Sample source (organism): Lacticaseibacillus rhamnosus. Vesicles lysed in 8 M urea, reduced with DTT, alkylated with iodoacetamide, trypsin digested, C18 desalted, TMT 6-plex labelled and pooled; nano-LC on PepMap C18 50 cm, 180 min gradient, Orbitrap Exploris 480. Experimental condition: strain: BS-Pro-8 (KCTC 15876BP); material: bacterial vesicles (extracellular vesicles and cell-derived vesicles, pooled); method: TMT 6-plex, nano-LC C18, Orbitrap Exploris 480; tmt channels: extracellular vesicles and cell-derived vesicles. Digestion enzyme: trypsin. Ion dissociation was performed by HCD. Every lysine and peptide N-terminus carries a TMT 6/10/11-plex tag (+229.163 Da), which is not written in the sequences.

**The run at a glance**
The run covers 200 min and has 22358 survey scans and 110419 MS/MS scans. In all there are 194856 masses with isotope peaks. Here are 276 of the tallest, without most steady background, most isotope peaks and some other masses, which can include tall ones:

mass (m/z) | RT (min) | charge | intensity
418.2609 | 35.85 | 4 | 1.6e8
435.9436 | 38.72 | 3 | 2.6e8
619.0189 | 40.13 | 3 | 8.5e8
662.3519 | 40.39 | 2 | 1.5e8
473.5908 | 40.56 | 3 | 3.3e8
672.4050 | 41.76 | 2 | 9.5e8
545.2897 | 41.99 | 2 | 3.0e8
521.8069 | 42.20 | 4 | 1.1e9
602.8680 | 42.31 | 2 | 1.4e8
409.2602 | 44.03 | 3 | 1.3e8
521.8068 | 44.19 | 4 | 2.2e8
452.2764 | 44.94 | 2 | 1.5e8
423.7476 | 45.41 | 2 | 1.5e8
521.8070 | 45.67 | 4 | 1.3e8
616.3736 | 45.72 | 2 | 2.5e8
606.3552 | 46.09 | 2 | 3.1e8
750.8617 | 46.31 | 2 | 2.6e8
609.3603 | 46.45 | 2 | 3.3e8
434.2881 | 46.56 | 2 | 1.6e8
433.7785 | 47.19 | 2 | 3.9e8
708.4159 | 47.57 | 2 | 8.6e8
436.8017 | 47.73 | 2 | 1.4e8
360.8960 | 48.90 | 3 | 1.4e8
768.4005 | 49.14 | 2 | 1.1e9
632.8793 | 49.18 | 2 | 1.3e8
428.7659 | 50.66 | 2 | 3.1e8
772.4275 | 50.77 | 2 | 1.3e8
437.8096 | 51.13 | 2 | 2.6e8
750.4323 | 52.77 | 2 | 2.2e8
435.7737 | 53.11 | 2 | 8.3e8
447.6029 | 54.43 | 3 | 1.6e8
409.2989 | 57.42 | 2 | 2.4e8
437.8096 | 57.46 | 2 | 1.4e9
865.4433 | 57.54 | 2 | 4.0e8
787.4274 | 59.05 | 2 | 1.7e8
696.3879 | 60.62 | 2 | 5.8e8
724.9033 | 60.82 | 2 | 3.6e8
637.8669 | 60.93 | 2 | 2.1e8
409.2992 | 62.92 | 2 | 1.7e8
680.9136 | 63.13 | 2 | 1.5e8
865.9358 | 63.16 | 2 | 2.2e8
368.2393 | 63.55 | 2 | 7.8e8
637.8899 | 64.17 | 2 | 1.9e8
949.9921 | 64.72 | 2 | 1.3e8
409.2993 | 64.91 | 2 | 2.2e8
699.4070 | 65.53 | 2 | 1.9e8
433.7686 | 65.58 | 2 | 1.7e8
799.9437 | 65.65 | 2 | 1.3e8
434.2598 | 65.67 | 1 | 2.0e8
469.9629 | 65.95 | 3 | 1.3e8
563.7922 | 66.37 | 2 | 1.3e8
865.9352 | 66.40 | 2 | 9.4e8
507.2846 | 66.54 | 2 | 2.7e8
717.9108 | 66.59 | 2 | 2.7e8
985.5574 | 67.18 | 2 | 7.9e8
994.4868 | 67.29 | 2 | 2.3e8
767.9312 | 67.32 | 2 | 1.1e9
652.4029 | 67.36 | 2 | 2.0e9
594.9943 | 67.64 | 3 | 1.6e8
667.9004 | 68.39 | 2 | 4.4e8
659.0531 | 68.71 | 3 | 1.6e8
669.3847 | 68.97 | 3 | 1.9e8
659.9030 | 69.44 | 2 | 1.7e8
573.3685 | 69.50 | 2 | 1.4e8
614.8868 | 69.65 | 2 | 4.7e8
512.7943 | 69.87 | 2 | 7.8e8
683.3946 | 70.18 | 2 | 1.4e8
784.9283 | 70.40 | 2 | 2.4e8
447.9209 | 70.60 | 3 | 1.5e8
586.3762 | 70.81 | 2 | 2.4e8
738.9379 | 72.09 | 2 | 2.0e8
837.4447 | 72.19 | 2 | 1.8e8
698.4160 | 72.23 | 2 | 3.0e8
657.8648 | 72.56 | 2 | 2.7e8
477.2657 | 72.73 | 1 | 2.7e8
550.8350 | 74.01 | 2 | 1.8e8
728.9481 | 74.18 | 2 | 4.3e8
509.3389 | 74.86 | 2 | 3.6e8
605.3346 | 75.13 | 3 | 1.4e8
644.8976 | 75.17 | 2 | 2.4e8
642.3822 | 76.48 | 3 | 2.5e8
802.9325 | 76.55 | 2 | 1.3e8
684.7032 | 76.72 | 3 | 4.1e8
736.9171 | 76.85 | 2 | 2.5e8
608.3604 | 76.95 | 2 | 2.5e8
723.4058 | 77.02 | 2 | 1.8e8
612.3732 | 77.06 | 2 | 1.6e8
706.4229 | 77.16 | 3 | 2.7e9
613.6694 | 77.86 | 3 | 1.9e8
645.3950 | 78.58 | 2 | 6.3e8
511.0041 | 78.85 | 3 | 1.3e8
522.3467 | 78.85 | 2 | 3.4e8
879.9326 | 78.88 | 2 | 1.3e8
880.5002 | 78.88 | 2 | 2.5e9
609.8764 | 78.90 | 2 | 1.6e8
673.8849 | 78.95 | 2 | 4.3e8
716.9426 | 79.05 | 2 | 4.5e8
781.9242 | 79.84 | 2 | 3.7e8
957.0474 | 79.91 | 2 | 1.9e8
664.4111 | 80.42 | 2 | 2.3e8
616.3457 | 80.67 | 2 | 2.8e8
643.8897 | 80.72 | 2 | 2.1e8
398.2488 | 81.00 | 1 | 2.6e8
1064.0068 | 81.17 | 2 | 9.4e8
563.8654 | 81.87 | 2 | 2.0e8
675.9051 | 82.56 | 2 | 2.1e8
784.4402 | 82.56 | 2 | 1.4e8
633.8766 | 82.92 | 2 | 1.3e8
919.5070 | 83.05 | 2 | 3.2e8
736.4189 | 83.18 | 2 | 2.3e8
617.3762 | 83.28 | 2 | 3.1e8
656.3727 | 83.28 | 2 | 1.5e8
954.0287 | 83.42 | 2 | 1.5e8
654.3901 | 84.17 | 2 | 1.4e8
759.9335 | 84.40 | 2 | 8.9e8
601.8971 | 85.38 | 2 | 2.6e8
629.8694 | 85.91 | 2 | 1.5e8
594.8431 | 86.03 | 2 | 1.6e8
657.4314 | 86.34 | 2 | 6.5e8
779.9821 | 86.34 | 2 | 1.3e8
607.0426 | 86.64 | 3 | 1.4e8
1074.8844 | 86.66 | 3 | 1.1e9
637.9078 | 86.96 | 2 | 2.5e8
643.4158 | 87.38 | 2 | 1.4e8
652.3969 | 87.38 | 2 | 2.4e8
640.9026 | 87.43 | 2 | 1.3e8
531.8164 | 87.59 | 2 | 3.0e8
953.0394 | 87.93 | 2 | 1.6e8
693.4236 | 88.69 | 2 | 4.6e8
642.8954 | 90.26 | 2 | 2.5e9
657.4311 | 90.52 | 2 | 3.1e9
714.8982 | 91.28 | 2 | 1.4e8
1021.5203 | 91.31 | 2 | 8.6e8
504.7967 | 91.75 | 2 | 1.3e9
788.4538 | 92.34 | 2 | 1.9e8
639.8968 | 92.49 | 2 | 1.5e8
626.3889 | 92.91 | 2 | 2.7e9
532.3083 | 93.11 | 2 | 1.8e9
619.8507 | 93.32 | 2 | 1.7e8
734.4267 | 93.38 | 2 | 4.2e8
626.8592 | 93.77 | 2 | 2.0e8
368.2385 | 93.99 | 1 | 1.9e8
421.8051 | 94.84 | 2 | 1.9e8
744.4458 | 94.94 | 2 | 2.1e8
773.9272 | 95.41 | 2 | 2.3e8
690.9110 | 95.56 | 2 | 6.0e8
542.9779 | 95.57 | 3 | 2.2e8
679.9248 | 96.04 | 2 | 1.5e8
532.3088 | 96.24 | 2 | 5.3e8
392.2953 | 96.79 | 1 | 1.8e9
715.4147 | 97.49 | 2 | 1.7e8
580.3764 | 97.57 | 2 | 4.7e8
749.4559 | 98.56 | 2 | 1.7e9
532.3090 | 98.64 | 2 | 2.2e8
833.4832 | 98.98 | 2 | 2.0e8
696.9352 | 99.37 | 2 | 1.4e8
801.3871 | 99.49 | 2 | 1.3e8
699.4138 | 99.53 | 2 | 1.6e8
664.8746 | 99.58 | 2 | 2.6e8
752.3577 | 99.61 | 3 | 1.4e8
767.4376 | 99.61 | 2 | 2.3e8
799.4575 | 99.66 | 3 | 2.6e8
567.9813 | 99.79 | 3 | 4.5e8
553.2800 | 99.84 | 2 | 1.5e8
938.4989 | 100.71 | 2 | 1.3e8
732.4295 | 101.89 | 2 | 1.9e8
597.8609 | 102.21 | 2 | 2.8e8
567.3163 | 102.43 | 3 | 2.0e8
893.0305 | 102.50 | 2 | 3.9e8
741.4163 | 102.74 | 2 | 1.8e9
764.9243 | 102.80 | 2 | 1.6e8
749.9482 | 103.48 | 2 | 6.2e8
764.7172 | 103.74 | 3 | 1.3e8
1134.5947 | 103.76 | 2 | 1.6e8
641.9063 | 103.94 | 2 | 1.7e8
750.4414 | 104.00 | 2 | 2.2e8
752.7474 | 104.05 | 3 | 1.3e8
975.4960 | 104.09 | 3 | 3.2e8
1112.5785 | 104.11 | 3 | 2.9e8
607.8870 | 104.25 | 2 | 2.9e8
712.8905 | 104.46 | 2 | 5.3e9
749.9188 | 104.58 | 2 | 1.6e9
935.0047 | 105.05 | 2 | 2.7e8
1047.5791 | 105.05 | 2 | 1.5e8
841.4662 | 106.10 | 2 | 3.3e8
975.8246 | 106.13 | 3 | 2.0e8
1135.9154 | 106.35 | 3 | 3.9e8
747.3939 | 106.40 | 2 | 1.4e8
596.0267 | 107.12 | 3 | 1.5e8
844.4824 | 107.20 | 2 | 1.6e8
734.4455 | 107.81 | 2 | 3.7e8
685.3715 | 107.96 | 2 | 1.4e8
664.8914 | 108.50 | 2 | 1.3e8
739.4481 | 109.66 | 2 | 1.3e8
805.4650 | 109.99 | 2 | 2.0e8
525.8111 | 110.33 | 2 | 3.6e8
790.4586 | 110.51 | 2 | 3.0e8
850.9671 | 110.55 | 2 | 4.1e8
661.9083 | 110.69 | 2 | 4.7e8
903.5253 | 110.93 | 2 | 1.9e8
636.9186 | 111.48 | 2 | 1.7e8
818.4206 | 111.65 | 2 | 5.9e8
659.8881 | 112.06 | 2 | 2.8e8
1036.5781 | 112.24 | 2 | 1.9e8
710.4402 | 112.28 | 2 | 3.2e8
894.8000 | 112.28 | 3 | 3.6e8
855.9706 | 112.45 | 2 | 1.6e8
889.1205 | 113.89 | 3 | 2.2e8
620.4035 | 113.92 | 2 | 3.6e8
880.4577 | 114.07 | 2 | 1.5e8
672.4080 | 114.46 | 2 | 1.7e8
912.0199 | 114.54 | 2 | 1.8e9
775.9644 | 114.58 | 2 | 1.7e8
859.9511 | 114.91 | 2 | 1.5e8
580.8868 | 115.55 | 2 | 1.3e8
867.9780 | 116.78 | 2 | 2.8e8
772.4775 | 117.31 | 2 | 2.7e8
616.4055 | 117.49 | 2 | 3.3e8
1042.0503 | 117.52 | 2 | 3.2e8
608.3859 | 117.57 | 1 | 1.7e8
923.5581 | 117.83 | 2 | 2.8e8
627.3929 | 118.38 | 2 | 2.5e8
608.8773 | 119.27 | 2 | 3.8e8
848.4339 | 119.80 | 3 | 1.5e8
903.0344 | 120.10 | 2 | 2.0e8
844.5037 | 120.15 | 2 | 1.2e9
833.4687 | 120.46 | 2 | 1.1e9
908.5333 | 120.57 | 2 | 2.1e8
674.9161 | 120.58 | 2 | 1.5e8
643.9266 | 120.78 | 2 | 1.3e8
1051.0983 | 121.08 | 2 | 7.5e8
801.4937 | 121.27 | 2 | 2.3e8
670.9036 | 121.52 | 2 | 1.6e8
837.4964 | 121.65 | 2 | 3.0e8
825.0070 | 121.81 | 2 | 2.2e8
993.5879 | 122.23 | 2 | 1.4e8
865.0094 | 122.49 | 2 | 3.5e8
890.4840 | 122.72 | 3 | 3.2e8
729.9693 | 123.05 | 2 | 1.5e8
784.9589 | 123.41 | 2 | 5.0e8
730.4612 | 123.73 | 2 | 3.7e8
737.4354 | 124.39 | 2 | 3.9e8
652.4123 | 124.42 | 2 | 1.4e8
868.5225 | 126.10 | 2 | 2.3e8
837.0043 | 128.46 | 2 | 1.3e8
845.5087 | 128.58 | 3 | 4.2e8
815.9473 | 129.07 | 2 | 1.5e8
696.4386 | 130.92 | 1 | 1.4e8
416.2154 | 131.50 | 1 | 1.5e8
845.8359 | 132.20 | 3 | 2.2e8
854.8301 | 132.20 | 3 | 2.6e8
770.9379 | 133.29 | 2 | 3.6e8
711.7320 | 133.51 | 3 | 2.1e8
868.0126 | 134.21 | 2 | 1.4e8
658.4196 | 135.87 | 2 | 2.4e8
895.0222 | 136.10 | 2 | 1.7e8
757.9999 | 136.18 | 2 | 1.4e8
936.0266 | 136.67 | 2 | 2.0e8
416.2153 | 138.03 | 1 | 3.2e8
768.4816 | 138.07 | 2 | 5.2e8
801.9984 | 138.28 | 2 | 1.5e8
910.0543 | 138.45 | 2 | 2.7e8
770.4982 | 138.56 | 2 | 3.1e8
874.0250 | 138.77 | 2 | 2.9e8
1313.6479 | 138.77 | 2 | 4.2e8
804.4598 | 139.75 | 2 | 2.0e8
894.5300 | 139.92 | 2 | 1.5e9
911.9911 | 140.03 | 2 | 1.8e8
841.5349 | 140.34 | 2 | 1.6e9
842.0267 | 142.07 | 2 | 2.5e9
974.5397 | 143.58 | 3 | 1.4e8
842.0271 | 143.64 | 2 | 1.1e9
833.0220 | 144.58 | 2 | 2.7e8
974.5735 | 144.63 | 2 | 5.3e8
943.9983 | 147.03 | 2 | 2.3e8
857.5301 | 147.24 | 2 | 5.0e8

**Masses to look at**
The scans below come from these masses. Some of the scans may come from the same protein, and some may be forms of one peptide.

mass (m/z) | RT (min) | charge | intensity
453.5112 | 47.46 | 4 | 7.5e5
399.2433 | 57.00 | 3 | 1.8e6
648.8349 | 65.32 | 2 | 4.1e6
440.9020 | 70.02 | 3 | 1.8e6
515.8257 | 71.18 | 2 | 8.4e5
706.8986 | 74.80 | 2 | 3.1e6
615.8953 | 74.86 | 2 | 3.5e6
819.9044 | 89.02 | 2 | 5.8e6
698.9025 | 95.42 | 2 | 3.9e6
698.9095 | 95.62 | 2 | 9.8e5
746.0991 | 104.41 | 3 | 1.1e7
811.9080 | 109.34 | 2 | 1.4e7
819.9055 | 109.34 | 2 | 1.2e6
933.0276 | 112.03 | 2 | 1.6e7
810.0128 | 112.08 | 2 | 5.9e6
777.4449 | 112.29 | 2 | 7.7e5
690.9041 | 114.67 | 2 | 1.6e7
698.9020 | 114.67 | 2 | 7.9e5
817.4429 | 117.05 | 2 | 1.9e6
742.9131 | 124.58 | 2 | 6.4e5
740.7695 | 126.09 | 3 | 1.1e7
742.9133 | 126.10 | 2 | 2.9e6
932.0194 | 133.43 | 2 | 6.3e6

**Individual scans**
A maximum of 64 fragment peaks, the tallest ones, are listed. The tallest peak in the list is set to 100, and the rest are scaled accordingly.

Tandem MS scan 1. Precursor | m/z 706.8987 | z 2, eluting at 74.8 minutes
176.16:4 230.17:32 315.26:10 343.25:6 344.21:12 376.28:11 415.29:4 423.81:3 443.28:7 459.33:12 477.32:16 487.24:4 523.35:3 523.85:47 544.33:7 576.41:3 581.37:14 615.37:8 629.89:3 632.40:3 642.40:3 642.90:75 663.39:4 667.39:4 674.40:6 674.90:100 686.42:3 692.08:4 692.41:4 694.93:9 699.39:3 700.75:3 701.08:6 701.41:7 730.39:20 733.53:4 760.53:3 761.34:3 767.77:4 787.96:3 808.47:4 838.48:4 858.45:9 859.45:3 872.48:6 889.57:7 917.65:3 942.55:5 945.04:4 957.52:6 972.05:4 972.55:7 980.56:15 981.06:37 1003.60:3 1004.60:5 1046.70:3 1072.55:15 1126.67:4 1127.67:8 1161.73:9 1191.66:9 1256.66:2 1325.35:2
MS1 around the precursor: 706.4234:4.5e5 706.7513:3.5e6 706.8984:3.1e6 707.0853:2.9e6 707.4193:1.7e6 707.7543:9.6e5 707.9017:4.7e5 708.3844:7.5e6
Peptide call: IM[Oxidation]M[Oxidation]IADTK, probability 0.90
From: PTS system sucrose-specific EIIBCA component (BWR10_02710, A0AAC9Q463)
Interpreted peaks: 230.17 -> intact tag; 315.26 -> a1; 343.25 -> b1; 376.28 -> y1; 477.32 -> y2; 663.39 -> y4; 674.90 -> precursor-CH4SO^2+; 872.48 -> b6-CH4SO
Probably mixed in: NVTADQVNEAIKK/3 at m/z 706.42, with 443.28 -> b2; 544.33 -> b3; 615.37 -> b4; 730.39 -> b5; 733.53 -> y2; 858.45 -> b6; 917.65 -> y4; 957.52 -> b7; 1046.70 -> y5

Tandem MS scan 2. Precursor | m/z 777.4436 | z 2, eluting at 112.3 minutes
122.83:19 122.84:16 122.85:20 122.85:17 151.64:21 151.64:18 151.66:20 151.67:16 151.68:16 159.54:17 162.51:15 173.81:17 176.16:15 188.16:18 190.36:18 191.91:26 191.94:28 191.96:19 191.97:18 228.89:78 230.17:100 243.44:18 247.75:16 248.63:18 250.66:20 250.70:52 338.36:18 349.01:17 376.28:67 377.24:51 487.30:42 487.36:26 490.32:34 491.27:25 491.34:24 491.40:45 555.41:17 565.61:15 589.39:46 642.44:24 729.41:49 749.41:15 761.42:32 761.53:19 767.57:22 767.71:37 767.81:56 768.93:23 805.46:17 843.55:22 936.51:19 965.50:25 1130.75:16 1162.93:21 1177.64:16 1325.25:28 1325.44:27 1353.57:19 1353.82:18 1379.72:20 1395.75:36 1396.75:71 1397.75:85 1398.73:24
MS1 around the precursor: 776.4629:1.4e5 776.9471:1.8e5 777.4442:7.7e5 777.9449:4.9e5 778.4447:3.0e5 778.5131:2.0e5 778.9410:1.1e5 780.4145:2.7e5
Peptide call: FLQMTDNVK, probability 0.99
From: NAD(P)H-binding protein (BWR10_03135, A0A508YL92)
Interpreted peaks: 230.17 -> intact tag; 376.28 -> y1; 377.24 -> b1; 490.32 -> b2; 589.39 -> y3; 749.41 -> b4; 768.93 -> precursor-NH3^2+; 805.46 -> y5; 936.51 -> y6; 965.50 -> b6; 1177.64 -> y8

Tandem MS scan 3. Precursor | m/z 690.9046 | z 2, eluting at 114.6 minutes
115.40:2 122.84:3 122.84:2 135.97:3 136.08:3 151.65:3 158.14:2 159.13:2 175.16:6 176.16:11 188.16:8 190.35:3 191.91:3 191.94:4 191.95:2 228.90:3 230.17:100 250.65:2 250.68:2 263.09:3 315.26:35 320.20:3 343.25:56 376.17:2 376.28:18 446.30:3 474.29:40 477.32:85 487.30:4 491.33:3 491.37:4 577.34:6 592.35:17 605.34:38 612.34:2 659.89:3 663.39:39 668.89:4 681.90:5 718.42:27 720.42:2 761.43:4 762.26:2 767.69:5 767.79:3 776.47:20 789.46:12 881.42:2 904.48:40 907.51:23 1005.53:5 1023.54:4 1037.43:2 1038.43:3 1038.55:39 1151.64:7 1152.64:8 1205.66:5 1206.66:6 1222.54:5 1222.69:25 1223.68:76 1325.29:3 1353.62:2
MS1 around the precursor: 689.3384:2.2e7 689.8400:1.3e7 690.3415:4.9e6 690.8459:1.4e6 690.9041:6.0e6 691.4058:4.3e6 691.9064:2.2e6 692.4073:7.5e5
Relative to scan 1, this peptide measures about 31.99 Da lighter. Recurring here: that scan's b1, y1, y2 and y4.
Peptide call: IMMIADTK, probability 0.99
From: PTS system sucrose-specific EIIBCA component (BWR10_02710, A0AAC9Q463)
Interpreted peaks: 230.17 -> intact tag; 263.09 -> int MM; 315.26 -> a1; 343.25 -> b1; 376.17 -> int MMI; 376.28 -> y1; 446.30 -> a2; 474.29 -> b2; 477.32 -> y2; 577.34 -> a3; 592.35 -> y3; 605.34 -> b3; 663.39 -> y4; 681.90 -> precursor-H2O^2+; 718.42 -> b4; 776.47 -> y5; 789.46 -> b5; 904.48 -> b6; 907.51 -> y6; 1005.53 -> b7; 1038.55 -> y7

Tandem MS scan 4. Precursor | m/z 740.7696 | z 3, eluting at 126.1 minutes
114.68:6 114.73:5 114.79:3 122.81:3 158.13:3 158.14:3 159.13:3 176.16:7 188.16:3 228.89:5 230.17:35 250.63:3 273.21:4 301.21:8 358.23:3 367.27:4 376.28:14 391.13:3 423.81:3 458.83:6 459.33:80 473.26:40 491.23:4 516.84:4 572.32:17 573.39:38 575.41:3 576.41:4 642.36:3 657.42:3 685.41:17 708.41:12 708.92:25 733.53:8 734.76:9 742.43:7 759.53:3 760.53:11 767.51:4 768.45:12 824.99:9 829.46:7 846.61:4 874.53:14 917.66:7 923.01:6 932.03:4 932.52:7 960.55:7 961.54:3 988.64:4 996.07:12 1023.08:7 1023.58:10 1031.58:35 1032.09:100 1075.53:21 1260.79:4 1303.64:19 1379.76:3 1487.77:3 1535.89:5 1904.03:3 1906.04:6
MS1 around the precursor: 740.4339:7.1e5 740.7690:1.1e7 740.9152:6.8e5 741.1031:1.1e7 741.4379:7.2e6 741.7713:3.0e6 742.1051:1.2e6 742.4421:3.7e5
Peptide call: AGDVIGSMDLDAIKK, probability 0.99
From: PTS system sucrose-specific EIIBCA component (BWR10_02710, A0AAC9Q463)
Interpreted peaks: 230.17 -> intact tag; 273.21 -> a1; 301.21 -> b1; 358.23 -> b2; 367.27 -> y2^2+; 376.28 -> y1; 391.13 -> int GSMD; 423.81 -> y3^2+; 459.33 -> y4^2+; 473.26 -> b3; 516.84 -> y5^2+; 572.32 -> b4; 573.39 -> y6^2+; 657.42 -> a5; 685.41 -> b5; 733.53 -> y2; 734.76 -> precursor-H2O^3+; 742.43 -> b6; 768.45 -> y10^2+; 824.99 -> y11^2+; 829.46 -> b7; 846.61 -> y3; 874.53 -> y12^2+; 917.66 -> y4; 923.01 -> b14^2+; 960.55 -> y14^2+; 1075.53 -> b9; 1260.79 -> y7; 1303.64 -> b11; 1487.77 -> b13; 1535.89 -> y10

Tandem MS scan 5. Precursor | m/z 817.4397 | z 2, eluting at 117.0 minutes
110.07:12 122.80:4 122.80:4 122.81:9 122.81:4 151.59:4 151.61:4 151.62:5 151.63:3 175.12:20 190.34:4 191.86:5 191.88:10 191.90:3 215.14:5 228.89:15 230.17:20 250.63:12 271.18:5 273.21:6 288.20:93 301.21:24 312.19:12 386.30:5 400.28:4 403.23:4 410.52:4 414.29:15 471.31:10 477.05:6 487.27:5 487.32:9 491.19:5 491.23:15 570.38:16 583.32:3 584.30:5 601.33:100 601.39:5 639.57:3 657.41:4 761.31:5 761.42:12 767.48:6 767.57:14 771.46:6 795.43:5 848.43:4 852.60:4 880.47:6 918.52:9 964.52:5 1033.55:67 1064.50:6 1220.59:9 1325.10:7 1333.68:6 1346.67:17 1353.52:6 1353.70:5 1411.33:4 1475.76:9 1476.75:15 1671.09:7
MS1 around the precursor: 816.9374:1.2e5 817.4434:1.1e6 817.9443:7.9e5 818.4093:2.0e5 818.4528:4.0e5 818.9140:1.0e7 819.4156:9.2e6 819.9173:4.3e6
Peptide call: AIGVSNFDPTDLR, probability 0.99
From: Aldo/keto reductase (E6L36_12240, A0A508YUT5)
Interpreted peaks: 175.12 -> y1; 230.17 -> intact tag; 271.18 -> y2-NH3; 273.21 -> a1; 288.20 -> y2; 301.21 -> b1; 386.30 -> a2; 403.23 -> y3; 414.29 -> b2; 471.31 -> b3; 570.38 -> b4; 583.32 -> y5-H2O; 584.30 -> y5-NH3; 601.33 -> y5; 657.41 -> b5; 771.46 -> b6; 918.52 -> b7; 1033.55 -> b8; 1064.50 -> y9; 1220.59 -> y11; 1333.68 -> y12; 1346.67 -> b11

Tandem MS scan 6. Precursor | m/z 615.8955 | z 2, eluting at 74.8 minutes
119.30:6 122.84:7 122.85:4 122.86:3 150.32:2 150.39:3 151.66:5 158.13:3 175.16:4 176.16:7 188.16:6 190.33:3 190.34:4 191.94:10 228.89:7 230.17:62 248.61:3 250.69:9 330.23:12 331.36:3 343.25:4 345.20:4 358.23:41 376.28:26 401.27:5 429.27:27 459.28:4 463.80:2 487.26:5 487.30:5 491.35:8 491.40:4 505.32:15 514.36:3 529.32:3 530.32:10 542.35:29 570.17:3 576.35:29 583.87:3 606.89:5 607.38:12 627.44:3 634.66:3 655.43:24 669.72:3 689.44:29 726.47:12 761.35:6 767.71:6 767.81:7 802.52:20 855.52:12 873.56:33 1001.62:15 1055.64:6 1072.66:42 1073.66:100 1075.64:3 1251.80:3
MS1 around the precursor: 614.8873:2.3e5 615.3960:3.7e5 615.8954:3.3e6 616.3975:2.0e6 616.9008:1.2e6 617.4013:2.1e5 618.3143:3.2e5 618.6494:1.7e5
Peptide call: QALLAEK, probability 0.99
From: DEAD-box ATP-dependent RNA helicase CshB (cshB, A0AAP7FXW9)
Interpreted peaks: 230.17 -> intact tag; 330.23 -> a1; 358.23 -> b1; 376.28 -> y1; 401.27 -> a2; 429.27 -> b2; 505.32 -> y2; 514.36 -> a3; 542.35 -> b3; 576.35 -> y3; 606.89 -> precursor-H2O^2+; 607.38 -> precursor-NH3^2+; 627.44 -> a4; 655.43 -> b4; 689.44 -> y4; 726.47 -> b5; 802.52 -> y5; 855.52 -> b6; 873.56 -> y6

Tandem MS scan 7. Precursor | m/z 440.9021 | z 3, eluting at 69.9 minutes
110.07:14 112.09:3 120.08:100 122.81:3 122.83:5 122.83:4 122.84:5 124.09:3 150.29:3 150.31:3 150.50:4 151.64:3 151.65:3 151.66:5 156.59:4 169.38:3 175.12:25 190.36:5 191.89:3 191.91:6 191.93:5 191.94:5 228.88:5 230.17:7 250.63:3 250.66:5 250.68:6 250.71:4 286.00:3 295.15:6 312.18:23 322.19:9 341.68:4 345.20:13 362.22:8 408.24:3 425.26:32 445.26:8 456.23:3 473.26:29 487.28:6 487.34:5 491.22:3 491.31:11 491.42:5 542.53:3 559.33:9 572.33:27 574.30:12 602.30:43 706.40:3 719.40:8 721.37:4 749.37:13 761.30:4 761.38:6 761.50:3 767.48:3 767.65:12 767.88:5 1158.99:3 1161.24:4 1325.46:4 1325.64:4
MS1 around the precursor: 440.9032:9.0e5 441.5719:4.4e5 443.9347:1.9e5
Peptide call: DQEFFIHR, probability 0.99
From: DEAD-box ATP-dependent RNA helicase CshB (cshB, A0AAP7FXW9)
Interpreted peaks: 110.07 -> Imm-H; 112.09 -> Imm-R-NH3; 120.08 -> Imm-F; 156.59 -> y2^2+; 175.12 -> y1; 230.17 -> intact tag; 295.15 -> y2-NH3; 312.18 -> y2; 345.20 -> b1; 408.24 -> y3-NH3; 425.26 -> y3; 445.26 -> a2; 456.23 -> b2-NH3; 473.26 -> b2; 572.33 -> y4; 574.30 -> a3; 602.30 -> b3; 719.40 -> y5; 721.37 -> a4; 749.37 -> b4

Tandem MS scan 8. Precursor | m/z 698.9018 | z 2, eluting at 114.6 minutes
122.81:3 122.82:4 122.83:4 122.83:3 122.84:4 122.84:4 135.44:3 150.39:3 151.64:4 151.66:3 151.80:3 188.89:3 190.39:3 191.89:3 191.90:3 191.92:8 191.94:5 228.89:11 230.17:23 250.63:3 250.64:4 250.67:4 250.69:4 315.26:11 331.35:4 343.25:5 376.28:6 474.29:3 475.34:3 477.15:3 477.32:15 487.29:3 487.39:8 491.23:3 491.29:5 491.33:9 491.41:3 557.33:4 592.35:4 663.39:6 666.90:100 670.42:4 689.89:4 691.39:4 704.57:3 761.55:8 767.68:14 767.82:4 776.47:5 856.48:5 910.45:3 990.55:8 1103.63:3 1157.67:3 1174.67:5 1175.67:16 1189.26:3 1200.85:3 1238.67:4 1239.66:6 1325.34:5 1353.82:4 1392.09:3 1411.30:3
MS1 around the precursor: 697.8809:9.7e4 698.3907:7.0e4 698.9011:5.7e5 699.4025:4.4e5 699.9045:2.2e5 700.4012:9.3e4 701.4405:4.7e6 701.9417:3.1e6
Compared with scan 1, the neutral mass is about 15.99 Da lighter. The peaks in common include scan 1's b1, y1, y2 and y4.
Peptide call: IMM[Oxidation]IADTK, probability 0.85 / something unlisted, probability 0.15
From: PTS system sucrose-specific EIIBCA component (BWR10_02710, A0AAC9Q463)
Interpreted peaks: 230.17 -> intact tag; 315.26 -> a1; 343.25 -> b1; 376.28 -> y1; 474.29 -> b2; 477.32 -> y2; 557.33 -> b3-CH4SO; 592.35 -> y3; 663.39 -> y4; 666.90 -> precursor-CH4SO^2+; 689.89 -> precursor-H2O^2+; 776.47 -> y5; 856.48 -> b6-CH4SO; 990.55 -> y7-CH4SO

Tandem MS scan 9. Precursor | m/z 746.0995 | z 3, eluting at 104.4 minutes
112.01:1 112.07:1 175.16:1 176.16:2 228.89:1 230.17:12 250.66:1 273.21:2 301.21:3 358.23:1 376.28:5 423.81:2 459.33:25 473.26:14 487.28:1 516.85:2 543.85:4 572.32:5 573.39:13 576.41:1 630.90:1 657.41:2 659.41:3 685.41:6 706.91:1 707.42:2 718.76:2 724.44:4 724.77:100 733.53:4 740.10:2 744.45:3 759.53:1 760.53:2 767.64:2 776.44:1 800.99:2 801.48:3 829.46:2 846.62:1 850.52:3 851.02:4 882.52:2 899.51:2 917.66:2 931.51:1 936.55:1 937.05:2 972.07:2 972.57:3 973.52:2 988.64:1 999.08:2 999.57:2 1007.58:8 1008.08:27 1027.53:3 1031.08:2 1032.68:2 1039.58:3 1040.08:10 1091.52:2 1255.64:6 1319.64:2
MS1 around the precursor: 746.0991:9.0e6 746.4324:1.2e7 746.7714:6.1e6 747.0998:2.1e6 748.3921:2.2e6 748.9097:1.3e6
Relative to scan 4, this peptide measures about 15.99 Da heavier. Recurring here: that scan's y1, y2, y3, y3^2+, y4, y4^2+, y5^2+ and y6^2+. Moved by the same mass, divided by the ion's charge: that scan's b9 to 1091.52, b11 to 1319.64, y10^2+ to 776.44, y12^2+ to 882.52.
Peptide call: AGDVIGSM[Oxidation]DLDAIKK, probability 0.99
From: PTS system sucrose-specific EIIBCA component (BWR10_02710, A0AAC9Q463)
Interpreted peaks: 230.17 -> intact tag; 273.21 -> a1; 301.21 -> b1; 358.23 -> b2; 376.28 -> y1; 423.81 -> y3^2+; 459.33 -> y4^2+; 473.26 -> b3; 516.85 -> y5^2+; 572.32 -> b4; 573.39 -> y6^2+; 630.90 -> y7^2+; 657.41 -> a5; 685.41 -> b5; 724.77 -> precursor-CH4SO^3+; 733.53 -> y2; 740.10 -> precursor-H2O^3+; 744.45 -> y10-CH4SO^2+; 776.44 -> y10^2+; 829.46 -> b7; 846.62 -> y3; 850.52 -> y12-CH4SO^2+; 851.02 -> y12-CH4SO^2+ 13C; 882.52 -> y12^2+; 917.66 -> y4; 1027.53 -> b9-CH4SO; 1032.68 -> y5; 1091.52 -> b9; 1255.64 -> b11-CH4SO; 1319.64 -> b11

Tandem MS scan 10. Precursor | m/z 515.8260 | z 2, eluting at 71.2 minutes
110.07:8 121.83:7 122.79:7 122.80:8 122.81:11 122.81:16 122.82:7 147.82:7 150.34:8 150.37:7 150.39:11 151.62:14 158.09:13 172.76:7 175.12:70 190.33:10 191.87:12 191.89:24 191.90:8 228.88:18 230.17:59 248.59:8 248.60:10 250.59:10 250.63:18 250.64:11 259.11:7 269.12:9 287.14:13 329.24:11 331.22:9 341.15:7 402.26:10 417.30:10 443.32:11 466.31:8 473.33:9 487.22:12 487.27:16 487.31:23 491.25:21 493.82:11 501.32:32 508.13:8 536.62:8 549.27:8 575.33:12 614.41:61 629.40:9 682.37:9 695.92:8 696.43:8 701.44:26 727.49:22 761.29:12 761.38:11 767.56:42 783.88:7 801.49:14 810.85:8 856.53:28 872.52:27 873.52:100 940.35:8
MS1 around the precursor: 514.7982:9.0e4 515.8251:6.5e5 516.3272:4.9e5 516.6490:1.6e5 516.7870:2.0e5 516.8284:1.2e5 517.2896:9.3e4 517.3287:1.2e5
Peptide call: TAVLLER, probability 0.80 / something unlisted, probability 0.20
From: DEAD-box ATP-dependent RNA helicase CshB (cshB, A0AAP7FXW9), if the peptide is right
Interpreted peaks: 158.09 -> y1-NH3; 175.12 -> y1; 230.17 -> intact tag; 287.14 -> y2-NH3; 331.22 -> b1; 402.26 -> b2; 473.33 -> a3; 501.32 -> b3; 614.41 -> b4; 629.40 -> y5; 727.49 -> b5; 856.53 -> b6

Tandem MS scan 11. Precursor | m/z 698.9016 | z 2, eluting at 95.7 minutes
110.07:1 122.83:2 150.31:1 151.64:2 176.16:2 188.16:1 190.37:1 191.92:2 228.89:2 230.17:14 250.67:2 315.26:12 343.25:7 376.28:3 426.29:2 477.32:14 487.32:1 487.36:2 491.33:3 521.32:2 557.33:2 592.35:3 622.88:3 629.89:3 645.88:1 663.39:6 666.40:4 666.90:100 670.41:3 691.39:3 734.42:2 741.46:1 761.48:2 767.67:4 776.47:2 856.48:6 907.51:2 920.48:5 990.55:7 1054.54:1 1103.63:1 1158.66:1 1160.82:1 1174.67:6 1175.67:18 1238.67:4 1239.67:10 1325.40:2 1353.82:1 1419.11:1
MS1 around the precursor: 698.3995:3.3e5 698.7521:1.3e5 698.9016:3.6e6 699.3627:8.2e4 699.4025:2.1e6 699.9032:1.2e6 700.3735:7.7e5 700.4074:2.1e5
Same precursor as scan 8, but 19 min earlier. A modification may sit on another residue here, which would move the fragments between the two sites. The peaks in common include that scan's b1, y1, y2, y3, y4 and y5.
Peptide call: IM[Oxidation]MIADTK, probability 0.95
From: PTS system sucrose-specific EIIBCA component (BWR10_02710, A0AAC9Q463)
Interpreted peaks: 230.17 -> intact tag; 315.26 -> a1; 343.25 -> b1; 376.28 -> y1; 426.29 -> b2-CH4SO; 477.32 -> y2; 557.33 -> b3-CH4SO; 592.35 -> y3; 663.39 -> y4; 666.90 -> precursor-CH4SO^2+; 670.41 -> b4-CH4SO; 734.42 -> b4; 741.46 -> b5-CH4SO; 776.47 -> y5; 856.48 -> b6-CH4SO; 907.51 -> y6; 920.48 -> b6; 990.55 -> y7-CH4SO; 1054.54 -> y7

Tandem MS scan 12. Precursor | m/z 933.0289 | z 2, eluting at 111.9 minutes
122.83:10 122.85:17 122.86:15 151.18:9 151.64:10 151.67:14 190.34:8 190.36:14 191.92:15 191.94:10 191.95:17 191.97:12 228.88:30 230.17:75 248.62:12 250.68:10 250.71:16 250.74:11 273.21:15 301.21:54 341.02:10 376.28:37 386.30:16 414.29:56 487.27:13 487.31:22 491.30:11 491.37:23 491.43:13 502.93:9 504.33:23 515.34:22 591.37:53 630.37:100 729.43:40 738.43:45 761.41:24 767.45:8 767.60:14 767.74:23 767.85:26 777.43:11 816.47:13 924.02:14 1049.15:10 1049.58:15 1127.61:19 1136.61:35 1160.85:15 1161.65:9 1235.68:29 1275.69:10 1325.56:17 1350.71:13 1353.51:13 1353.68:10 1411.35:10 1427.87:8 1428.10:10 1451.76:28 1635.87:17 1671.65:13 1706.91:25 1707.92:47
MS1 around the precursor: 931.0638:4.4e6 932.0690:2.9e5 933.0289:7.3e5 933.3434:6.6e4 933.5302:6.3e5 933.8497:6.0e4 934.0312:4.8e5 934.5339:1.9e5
Peptide call: AITDVSDPVFSQK, probability 0.99
From: PTS system sucrose-specific EIIBCA component (BWR10_02710, A0AAC9Q463)
Interpreted peaks: 230.17 -> intact tag; 273.21 -> a1; 301.21 -> b1; 376.28 -> y1; 386.30 -> a2; 414.29 -> b2; 487.31 -> y2-NH3; 504.33 -> y2; 515.34 -> b3; 591.37 -> y3; 630.37 -> b4; 729.43 -> b5; 738.43 -> y4; 816.47 -> b6; 924.02 -> precursor-H2O^2+; 1049.58 -> y7; 1127.61 -> b9; 1136.61 -> y8; 1235.68 -> y9; 1350.71 -> y10; 1451.76 -> y11

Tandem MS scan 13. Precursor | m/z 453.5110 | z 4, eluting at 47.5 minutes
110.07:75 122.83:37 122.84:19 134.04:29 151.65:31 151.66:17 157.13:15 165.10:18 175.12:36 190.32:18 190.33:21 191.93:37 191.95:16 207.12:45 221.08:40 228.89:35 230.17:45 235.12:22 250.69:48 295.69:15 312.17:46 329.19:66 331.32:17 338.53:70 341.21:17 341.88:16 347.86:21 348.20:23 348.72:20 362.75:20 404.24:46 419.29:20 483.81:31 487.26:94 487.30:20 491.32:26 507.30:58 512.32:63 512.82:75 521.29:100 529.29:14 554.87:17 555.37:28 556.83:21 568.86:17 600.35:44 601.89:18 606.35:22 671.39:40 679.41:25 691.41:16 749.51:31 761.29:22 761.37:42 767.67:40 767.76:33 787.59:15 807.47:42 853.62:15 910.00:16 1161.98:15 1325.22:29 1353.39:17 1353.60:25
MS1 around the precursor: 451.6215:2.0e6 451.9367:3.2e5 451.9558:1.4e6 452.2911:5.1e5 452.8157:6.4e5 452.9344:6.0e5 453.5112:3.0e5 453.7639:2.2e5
Peptide call: LQAHQPHVAIGTPGR, probability 0.99
From: DEAD-box ATP-dependent RNA helicase CshB (cshB, A0AAP7FXW9)
Interpreted peaks: 110.07 -> Imm-H; 165.10 -> y3^2+; 175.12 -> y1; 230.17 -> intact tag; 312.17 -> y3-NH3; 329.19 -> y3; 347.86 -> b7^3+; 348.20 -> b7^3+ 13C; 404.24 -> b5^2+; 487.26 -> y5; 521.29 -> b7^2+; 600.35 -> y6; 606.35 -> b9^2+; 671.39 -> y7; 679.41 -> b4; 807.47 -> b5

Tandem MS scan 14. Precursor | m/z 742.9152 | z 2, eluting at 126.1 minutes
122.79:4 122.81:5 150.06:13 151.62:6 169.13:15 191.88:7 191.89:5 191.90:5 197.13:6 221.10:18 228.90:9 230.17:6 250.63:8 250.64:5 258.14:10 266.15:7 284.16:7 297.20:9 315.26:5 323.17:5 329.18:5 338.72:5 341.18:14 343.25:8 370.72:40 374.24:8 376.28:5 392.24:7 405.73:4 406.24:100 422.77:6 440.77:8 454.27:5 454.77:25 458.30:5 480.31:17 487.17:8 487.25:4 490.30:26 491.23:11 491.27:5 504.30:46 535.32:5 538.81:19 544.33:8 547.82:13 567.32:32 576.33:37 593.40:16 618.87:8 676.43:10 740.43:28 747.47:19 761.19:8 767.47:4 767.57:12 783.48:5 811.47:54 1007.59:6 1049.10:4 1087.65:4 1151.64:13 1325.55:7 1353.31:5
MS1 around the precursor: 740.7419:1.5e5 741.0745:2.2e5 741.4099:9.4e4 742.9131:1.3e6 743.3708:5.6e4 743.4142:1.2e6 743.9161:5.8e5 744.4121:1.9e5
Peptide call: LHLM[Oxidation]APVSGLAM, probability 0.99
From: PTS system sucrose-specific EIIBCA component (BWR10_02710, A0AAC9Q463)
Interpreted peaks: 150.06 -> y1; 169.13 -> int PV-CO; 197.13 -> int PV; 221.10 -> y2; 230.17 -> intact tag; 258.14 -> int SGL; 266.15 -> int PVS-H2O; 284.16 -> int PVS; 315.26 -> a1; 329.18 -> int SGLA; 341.18 -> int PVSG; 343.25 -> b1; 454.27 -> int PVSGL; 454.77 -> b6^2+; 480.31 -> b2; 504.30 -> b7^2+; 538.81 -> b8-H2O^2+; 547.82 -> b8^2+; 567.32 -> b9-H2O^2+; 576.33 -> b9^2+; 593.40 -> b3; 676.43 -> b4-CH4SO; 740.43 -> b4; 747.47 -> b5-CH4SO; 783.48 -> a5; 811.47 -> b5; 1007.59 -> b7; 1087.65 -> b9-CH4SO; 1151.64 -> b9

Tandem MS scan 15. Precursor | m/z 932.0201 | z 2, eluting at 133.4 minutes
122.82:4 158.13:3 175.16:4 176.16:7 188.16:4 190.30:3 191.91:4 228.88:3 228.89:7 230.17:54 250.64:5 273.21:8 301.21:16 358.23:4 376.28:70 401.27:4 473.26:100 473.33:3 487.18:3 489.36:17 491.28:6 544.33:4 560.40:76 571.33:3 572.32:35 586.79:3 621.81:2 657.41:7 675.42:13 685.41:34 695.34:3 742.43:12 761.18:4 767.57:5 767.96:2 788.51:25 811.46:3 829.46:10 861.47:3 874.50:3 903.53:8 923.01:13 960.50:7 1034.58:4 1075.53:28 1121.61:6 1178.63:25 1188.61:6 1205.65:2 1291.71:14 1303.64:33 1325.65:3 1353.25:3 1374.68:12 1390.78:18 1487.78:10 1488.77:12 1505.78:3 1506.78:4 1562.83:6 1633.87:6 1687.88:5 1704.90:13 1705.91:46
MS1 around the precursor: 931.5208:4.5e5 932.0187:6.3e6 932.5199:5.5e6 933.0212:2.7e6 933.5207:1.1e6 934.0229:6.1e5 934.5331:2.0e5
Relative to scan 4, this peptide measures about 357.26 Da lighter. Shared peaks include scan 4's b3, b4, b5, b6, b7, b9, b11 and y1. Shifted by that mass: scan 4's y3 to 489.36 (y2 here), y4 to 560.40 (y3 here), y7 to 903.53 (y6 here), y10 to 1178.63 (y9 here).
Peptide call: AGDVIGSMDLDAIK, probability 0.99
From: PTS system sucrose-specific EIIBCA component (BWR10_02710, A0AAC9Q463)
Interpreted peaks: 230.17 -> intact tag; 273.21 -> a1; 301.21 -> b1; 358.23 -> b2; 376.28 -> y1; 473.26 -> b3; 489.36 -> y2; 544.33 -> a4; 560.40 -> y3; 572.32 -> b4; 657.41 -> y4-H2O; 675.42 -> y4; 685.41 -> b5; 742.43 -> b6; 788.51 -> y5; 811.46 -> b7-H2O; 829.46 -> b7; 903.53 -> y6; 923.01 -> precursor-H2O^2+; 960.50 -> b8; 1034.58 -> y7; 1075.53 -> b9; 1121.61 -> y8; 1178.63 -> y9; 1188.61 -> b10; 1291.71 -> y10; 1303.64 -> b11; 1374.68 -> b12; 1390.78 -> y11; 1488.77 -> y12-NH3; 1562.83 -> y13

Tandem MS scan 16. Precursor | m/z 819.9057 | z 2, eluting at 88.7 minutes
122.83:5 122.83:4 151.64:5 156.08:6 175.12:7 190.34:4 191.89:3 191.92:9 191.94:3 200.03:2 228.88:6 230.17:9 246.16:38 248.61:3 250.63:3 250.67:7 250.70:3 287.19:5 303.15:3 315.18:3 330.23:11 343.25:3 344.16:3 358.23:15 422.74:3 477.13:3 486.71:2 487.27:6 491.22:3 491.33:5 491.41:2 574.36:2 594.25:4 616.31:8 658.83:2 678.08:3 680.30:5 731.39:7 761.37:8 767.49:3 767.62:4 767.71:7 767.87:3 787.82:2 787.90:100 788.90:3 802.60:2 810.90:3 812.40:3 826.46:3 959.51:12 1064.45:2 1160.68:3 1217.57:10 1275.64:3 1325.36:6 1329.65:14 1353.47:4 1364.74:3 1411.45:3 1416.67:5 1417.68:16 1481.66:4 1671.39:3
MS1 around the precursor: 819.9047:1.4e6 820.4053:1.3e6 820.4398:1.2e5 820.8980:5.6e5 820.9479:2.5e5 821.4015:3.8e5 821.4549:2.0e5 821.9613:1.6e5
Peptide call: GAPFEIDTAM[Oxidation]DAR, probability 0.99
From: PTS system sucrose-specific EIIBCA component (BWR10_02710, A0AAC9Q463)
Interpreted peaks: 175.12 -> y1; 230.17 -> intact tag; 246.16 -> y2; 287.19 -> b1; 330.23 -> a2; 344.16 -> y3-NH3; 358.23 -> b2; 616.31 -> y6-CH4SO; 680.30 -> y6; 731.39 -> b5; 787.90 -> precursor-CH4SO^2+; 810.90 -> precursor-H2O^2+; 826.46 -> b6-H2O; 959.51 -> b7; 1217.57 -> y11-CH4SO; 1329.65 -> b11-CH4SO

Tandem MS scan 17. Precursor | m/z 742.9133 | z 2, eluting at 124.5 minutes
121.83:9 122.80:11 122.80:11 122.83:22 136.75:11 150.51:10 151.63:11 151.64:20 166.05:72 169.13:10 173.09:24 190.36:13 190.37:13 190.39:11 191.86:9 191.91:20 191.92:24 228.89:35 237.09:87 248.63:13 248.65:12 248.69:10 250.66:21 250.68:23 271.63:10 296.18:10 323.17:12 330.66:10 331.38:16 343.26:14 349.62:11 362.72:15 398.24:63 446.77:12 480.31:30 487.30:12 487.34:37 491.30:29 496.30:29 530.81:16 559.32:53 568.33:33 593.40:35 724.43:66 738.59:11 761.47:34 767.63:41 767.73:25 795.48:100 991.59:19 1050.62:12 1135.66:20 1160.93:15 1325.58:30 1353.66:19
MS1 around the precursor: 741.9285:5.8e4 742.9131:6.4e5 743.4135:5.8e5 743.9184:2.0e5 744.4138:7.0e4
The same precursor as scan 14, but 2 min earlier. A modification may sit on another residue here, which would move the fragments between the two sites. The peaks in common include scan 14's b1, b2 and b3.
Peptide call: LHLMAPVSGLAM[Oxidation], probability 0.99
From: PTS system sucrose-specific EIIBCA component (BWR10_02710, A0AAC9Q463)
Interpreted peaks: 166.05 -> y1; 173.09 -> y2-CH4SO; 237.09 -> y2; 343.26 -> b1; 446.77 -> b6^2+; 480.31 -> b2; 487.30 -> b7-H2O^2+; 496.30 -> b7^2+; 530.81 -> b8-H2O^2+; 559.32 -> b9-H2O^2+; 568.33 -> b9^2+; 593.40 -> b3; 724.43 -> b4; 795.48 -> b5; 991.59 -> b7; 1135.66 -> b9

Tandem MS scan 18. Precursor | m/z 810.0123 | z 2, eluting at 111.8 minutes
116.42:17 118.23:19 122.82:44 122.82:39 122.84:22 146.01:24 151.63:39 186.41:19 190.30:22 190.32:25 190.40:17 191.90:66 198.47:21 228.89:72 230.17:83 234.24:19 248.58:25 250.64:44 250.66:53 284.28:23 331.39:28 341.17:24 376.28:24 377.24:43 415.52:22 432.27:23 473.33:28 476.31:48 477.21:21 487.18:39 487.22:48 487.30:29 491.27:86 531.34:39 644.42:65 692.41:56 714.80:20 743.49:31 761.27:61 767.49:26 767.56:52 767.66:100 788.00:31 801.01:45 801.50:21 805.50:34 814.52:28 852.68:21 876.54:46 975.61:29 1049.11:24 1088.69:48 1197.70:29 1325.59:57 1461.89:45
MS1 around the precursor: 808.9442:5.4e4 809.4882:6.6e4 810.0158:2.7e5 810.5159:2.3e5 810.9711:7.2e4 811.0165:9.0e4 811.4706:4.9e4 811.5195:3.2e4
Peptide call: TTVIVAITNTK, probability 0.99
From: PTS system sucrose-specific EIIBCA component (BWR10_02710, A0AAC9Q463)
Interpreted peaks: 230.17 -> intact tag; 376.28 -> y1; 432.27 -> b2; 531.34 -> b3; 644.42 -> b4; 692.41 -> y4; 743.49 -> b5; 801.01 -> precursor-H2O^2+; 801.50 -> precursor-NH3^2+; 805.50 -> y5; 814.52 -> b6; 876.54 -> y6; 975.61 -> y7; 1088.69 -> y8

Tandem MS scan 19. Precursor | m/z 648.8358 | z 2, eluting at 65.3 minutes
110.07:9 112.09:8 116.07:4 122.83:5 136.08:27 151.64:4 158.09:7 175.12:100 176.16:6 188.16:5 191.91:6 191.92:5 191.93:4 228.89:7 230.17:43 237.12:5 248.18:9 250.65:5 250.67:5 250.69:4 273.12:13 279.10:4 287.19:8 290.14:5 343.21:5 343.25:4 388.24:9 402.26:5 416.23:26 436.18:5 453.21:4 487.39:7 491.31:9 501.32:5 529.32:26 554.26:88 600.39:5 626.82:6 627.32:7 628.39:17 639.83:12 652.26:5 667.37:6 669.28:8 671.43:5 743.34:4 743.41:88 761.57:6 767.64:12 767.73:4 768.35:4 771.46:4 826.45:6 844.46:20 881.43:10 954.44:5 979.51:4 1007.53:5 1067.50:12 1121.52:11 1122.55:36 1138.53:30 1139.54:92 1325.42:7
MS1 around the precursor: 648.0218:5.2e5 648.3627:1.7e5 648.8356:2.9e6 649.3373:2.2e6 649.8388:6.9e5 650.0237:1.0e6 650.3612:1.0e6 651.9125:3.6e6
Peptide call: GELVDTYDR, probability 0.99
From: DEAD-box ATP-dependent RNA helicase CshB (cshB, A0AAP7FXW9)
Interpreted peaks: 112.09 -> Imm-R-NH3; 136.08 -> Imm-Y; 158.09 -> y1-NH3; 175.12 -> y1; 230.17 -> intact tag; 273.12 -> y2-NH3; 279.10 -> int YD; 287.19 -> b1; 290.14 -> y2; 388.24 -> a2; 416.23 -> b2; 436.18 -> y3-NH3; 453.21 -> y3; 501.32 -> a3; 529.32 -> b3; 554.26 -> y4; 600.39 -> a4; 628.39 -> b4; 639.83 -> precursor-H2O^2+; 652.26 -> y5-NH3; 669.28 -> y5; 743.41 -> b5; 768.35 -> y6; 826.45 -> b6-H2O; 844.46 -> b6; 881.43 -> y7; 1007.53 -> b7; 1122.55 -> b8

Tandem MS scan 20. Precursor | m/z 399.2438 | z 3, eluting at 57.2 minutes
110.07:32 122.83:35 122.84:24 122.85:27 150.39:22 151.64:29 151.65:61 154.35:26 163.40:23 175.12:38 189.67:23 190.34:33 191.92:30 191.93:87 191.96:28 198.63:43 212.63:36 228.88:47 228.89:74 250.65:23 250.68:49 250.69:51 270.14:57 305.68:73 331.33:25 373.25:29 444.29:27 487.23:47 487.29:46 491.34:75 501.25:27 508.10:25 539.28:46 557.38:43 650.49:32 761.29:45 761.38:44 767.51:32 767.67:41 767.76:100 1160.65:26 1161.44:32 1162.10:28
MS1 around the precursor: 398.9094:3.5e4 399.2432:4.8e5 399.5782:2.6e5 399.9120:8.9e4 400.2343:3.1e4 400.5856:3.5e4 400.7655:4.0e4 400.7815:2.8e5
Peptide call: GHDVLAVVR isolated at M+1, probability 0.99
From: NAD(P)H-binding protein (BWR10_03135, A0A508YL92)
Interpreted peaks: 110.07 -> Imm-H; 175.12 -> y1; 212.63 -> b2^2+; 270.14 -> b3^2+; 373.25 -> y3; 444.29 -> y4; 539.28 -> b3; 557.38 -> y5

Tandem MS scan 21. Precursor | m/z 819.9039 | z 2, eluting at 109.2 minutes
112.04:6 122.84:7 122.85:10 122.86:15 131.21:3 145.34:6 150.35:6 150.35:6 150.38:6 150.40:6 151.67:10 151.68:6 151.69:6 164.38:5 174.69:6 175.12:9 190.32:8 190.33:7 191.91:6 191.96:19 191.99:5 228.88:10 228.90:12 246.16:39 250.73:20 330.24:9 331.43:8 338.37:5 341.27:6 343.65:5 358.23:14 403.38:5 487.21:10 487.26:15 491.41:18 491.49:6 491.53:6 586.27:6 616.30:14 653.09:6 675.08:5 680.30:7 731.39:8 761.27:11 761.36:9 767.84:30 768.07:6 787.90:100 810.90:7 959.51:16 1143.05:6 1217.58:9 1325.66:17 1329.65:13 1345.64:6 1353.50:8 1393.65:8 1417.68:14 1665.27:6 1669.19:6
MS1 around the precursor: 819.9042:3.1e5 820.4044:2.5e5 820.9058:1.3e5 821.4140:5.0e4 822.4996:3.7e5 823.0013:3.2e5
The same precursor as scan 16, but 21 min later. Recurring here: that scan's b2, b5, b7, y1, y2 and y6.
Peptide call: GAPFEIDTAM[Oxidation]DAR, probability 0.90
From: PTS system sucrose-specific EIIBCA component (BWR10_02710, A0AAC9Q463)
Interpreted peaks: 175.12 -> y1; 246.16 -> y2; 330.24 -> a2; 358.23 -> b2; 616.30 -> y6-CH4SO; 680.30 -> y6; 731.39 -> b5; 787.90 -> precursor-CH4SO^2+; 810.90 -> precursor-H2O^2+; 959.51 -> b7; 1217.58 -> y11-CH4SO; 1329.65 -> b11-CH4SO; 1393.65 -> b11

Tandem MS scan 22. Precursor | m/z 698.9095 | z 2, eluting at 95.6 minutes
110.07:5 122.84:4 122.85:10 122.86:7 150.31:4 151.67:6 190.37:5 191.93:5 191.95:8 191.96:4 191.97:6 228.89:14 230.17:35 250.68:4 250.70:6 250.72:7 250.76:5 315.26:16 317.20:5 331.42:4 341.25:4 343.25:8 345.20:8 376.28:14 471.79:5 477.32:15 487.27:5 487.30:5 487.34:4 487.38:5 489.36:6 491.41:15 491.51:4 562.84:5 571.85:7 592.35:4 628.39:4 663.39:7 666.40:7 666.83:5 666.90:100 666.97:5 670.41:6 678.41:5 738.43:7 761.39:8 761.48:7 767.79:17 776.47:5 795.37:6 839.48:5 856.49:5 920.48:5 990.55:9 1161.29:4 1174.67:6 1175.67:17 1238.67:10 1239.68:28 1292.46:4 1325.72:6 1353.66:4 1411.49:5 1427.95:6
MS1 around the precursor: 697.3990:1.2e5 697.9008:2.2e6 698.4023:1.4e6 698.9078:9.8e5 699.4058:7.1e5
Same precursor as scan 8, but 19 min earlier. The peaks in common include that scan's b1, y1, y2, y3, y4 and y5.
Peptide call: IMM[Oxidation]IADTK, probability 0.55 / IM[Oxidation]MIADTK, probability 0.35
From: PTS system sucrose-specific EIIBCA component (BWR10_02710, A0AAC9Q463)
Interpreted peaks (first sequence): 230.17 -> intact tag; 315.26 -> a1; 343.25 -> b1; 376.28 -> y1; 477.32 -> y2; 592.35 -> y3; 663.39 -> y4; 666.90 -> precursor-CH4SO^2+; 776.47 -> y5; 856.49 -> b6-CH4SO; 920.48 -> b6; 990.55 -> y7-CH4SO

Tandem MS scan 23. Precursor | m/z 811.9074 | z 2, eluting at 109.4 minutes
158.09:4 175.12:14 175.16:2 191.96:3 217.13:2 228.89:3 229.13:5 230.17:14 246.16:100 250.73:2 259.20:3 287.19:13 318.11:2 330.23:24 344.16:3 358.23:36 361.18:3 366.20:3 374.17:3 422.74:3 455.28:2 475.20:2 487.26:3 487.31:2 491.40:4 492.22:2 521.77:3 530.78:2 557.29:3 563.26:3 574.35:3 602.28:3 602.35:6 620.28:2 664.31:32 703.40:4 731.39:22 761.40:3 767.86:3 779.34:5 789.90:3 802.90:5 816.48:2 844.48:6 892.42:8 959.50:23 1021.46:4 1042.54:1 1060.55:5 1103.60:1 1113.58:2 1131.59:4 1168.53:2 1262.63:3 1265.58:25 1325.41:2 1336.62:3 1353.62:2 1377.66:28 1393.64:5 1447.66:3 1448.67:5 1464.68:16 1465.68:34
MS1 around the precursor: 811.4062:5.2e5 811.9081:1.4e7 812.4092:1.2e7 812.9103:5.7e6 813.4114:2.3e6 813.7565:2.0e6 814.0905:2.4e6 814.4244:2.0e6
Against scan 21, the neutral mass is about 15.99 Da lighter. Recurring here: scan 21's b2, b5, b7, y1 and y2. Shifted by that mass: scan 21's b11 to 1377.66, y6 to 664.31.
Peptide call: GAPFEIDTAMDAR, probability 0.99
From: PTS system sucrose-specific EIIBCA component (BWR10_02710, A0AAC9Q463)
Interpreted peaks: 158.09 -> y1-NH3; 175.12 -> y1; 229.13 -> y2-NH3; 230.17 -> intact tag; 246.16 -> y2; 259.20 -> a1; 287.19 -> b1; 318.11 -> int AMD; 330.23 -> a2; 344.16 -> y3-NH3; 358.23 -> b2; 361.18 -> y3; 374.17 -> int PFE; 455.28 -> b3; 475.20 -> y4-NH3; 487.26 -> int PFEI; 492.22 -> y4; 563.26 -> y5; 574.35 -> a4; 602.28 -> int PFEID; 602.35 -> b4; 664.31 -> y6; 703.40 -> a5; 731.39 -> b5; 779.34 -> y7; 802.90 -> precursor-H2O^2+; 816.48 -> a6; 844.48 -> b6; 892.42 -> y8; 959.50 -> b7; 1021.46 -> y9; 1042.54 -> b8-H2O; 1060.55 -> b8; 1103.60 -> a9; 1113.58 -> b9-H2O; 1131.59 -> b9; 1168.53 -> y10; 1262.63 -> b10; 1265.58 -> y11; 1336.62 -> y12; 1377.66 -> b11

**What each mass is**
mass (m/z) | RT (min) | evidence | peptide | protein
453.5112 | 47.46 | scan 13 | LQAHQPHVAIGTPGR | cshB
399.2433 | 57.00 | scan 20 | GHDVLAVVR isolated at M+1 | NAD(P)H-binding protein (A0A508YL92)
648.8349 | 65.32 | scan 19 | GELVDTYDR | cshB
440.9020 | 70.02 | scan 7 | DQEFFIHR | cshB
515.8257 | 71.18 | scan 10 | TAVLLER (uncertain) | cshB, if the peptide is right
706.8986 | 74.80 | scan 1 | IM[Oxidation]M[Oxidation]IADTK | PTS system sucrose-specific EIIBCA component (A0AAC9Q463)
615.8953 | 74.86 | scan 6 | QALLAEK | cshB
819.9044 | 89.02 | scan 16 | GAPFEIDTAM[Oxidation]DAR | PTS system sucrose-specific EIIBCA component (A0AAC9Q463)
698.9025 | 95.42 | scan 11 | IM[Oxidation]MIADTK | PTS system sucrose-specific EIIBCA component (A0AAC9Q463)
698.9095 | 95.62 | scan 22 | IMM[Oxidation]IADTK (site uncertain) | PTS system sucrose-specific EIIBCA component (A0AAC9Q463)
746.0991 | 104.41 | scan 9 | AGDVIGSM[Oxidation]DLDAIKK | PTS system sucrose-specific EIIBCA component (A0AAC9Q463)
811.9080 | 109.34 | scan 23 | GAPFEIDTAMDAR | PTS system sucrose-specific EIIBCA component (A0AAC9Q463)
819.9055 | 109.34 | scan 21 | GAPFEIDTAM[Oxidation]DAR | PTS system sucrose-specific EIIBCA component (A0AAC9Q463)
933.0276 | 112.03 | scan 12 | AITDVSDPVFSQK | PTS system sucrose-specific EIIBCA component (A0AAC9Q463)
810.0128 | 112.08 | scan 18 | TTVIVAITNTK | PTS system sucrose-specific EIIBCA component (A0AAC9Q463)
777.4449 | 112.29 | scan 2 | FLQMTDNVK | NAD(P)H-binding protein (A0A508YL92)
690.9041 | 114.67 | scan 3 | IMMIADTK | PTS system sucrose-specific EIIBCA component (A0AAC9Q463)
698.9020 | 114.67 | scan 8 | IMM[Oxidation]IADTK | PTS system sucrose-specific EIIBCA component (A0AAC9Q463)
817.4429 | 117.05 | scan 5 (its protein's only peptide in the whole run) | AIGVSNFDPTDLR | Aldo/keto reductase (A0A508YUT5) (rests on one peptide)
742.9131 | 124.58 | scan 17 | LHLMAPVSGLAM[Oxidation] | PTS system sucrose-specific EIIBCA component (A0AAC9Q463)
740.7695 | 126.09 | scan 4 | AGDVIGSMDLDAIKK | PTS system sucrose-specific EIIBCA component (A0AAC9Q463)
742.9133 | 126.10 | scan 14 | LHLM[Oxidation]APVSGLAM | PTS system sucrose-specific EIIBCA component (A0AAC9Q463)
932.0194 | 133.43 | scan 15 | AGDVIGSMDLDAIK | PTS system sucrose-specific EIIBCA component (A0AAC9Q463)

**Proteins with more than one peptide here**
- Scans 1, 3, 4, 8, 9, 11, 12, 14, 15, 16, 17, 18, 21, 22 and 23: 7 peptides of PTS system sucrose-specific EIIBCA component (BWR10_02710, A0AAC9Q463). These scans cover residues 5-29, 52-59, 85-97, 100-114 and 119-129 of its 666 residues.
- Scans 2 and 20: 2 peptides of NAD(P)H-binding protein (BWR10_03135, A0A508YL92). These scans cover residues 24-32 and 144-152 of its 217 residues.
- Scans 6, 7, 13 and 19: 4 peptides of DEAD-box ATP-dependent RNA helicase CshB (cshB, A0AAP7FXW9). These scans cover residues 119-133, 323-330, 373-381 and 435-441 of its 448 residues. Scan 10 may belong here too.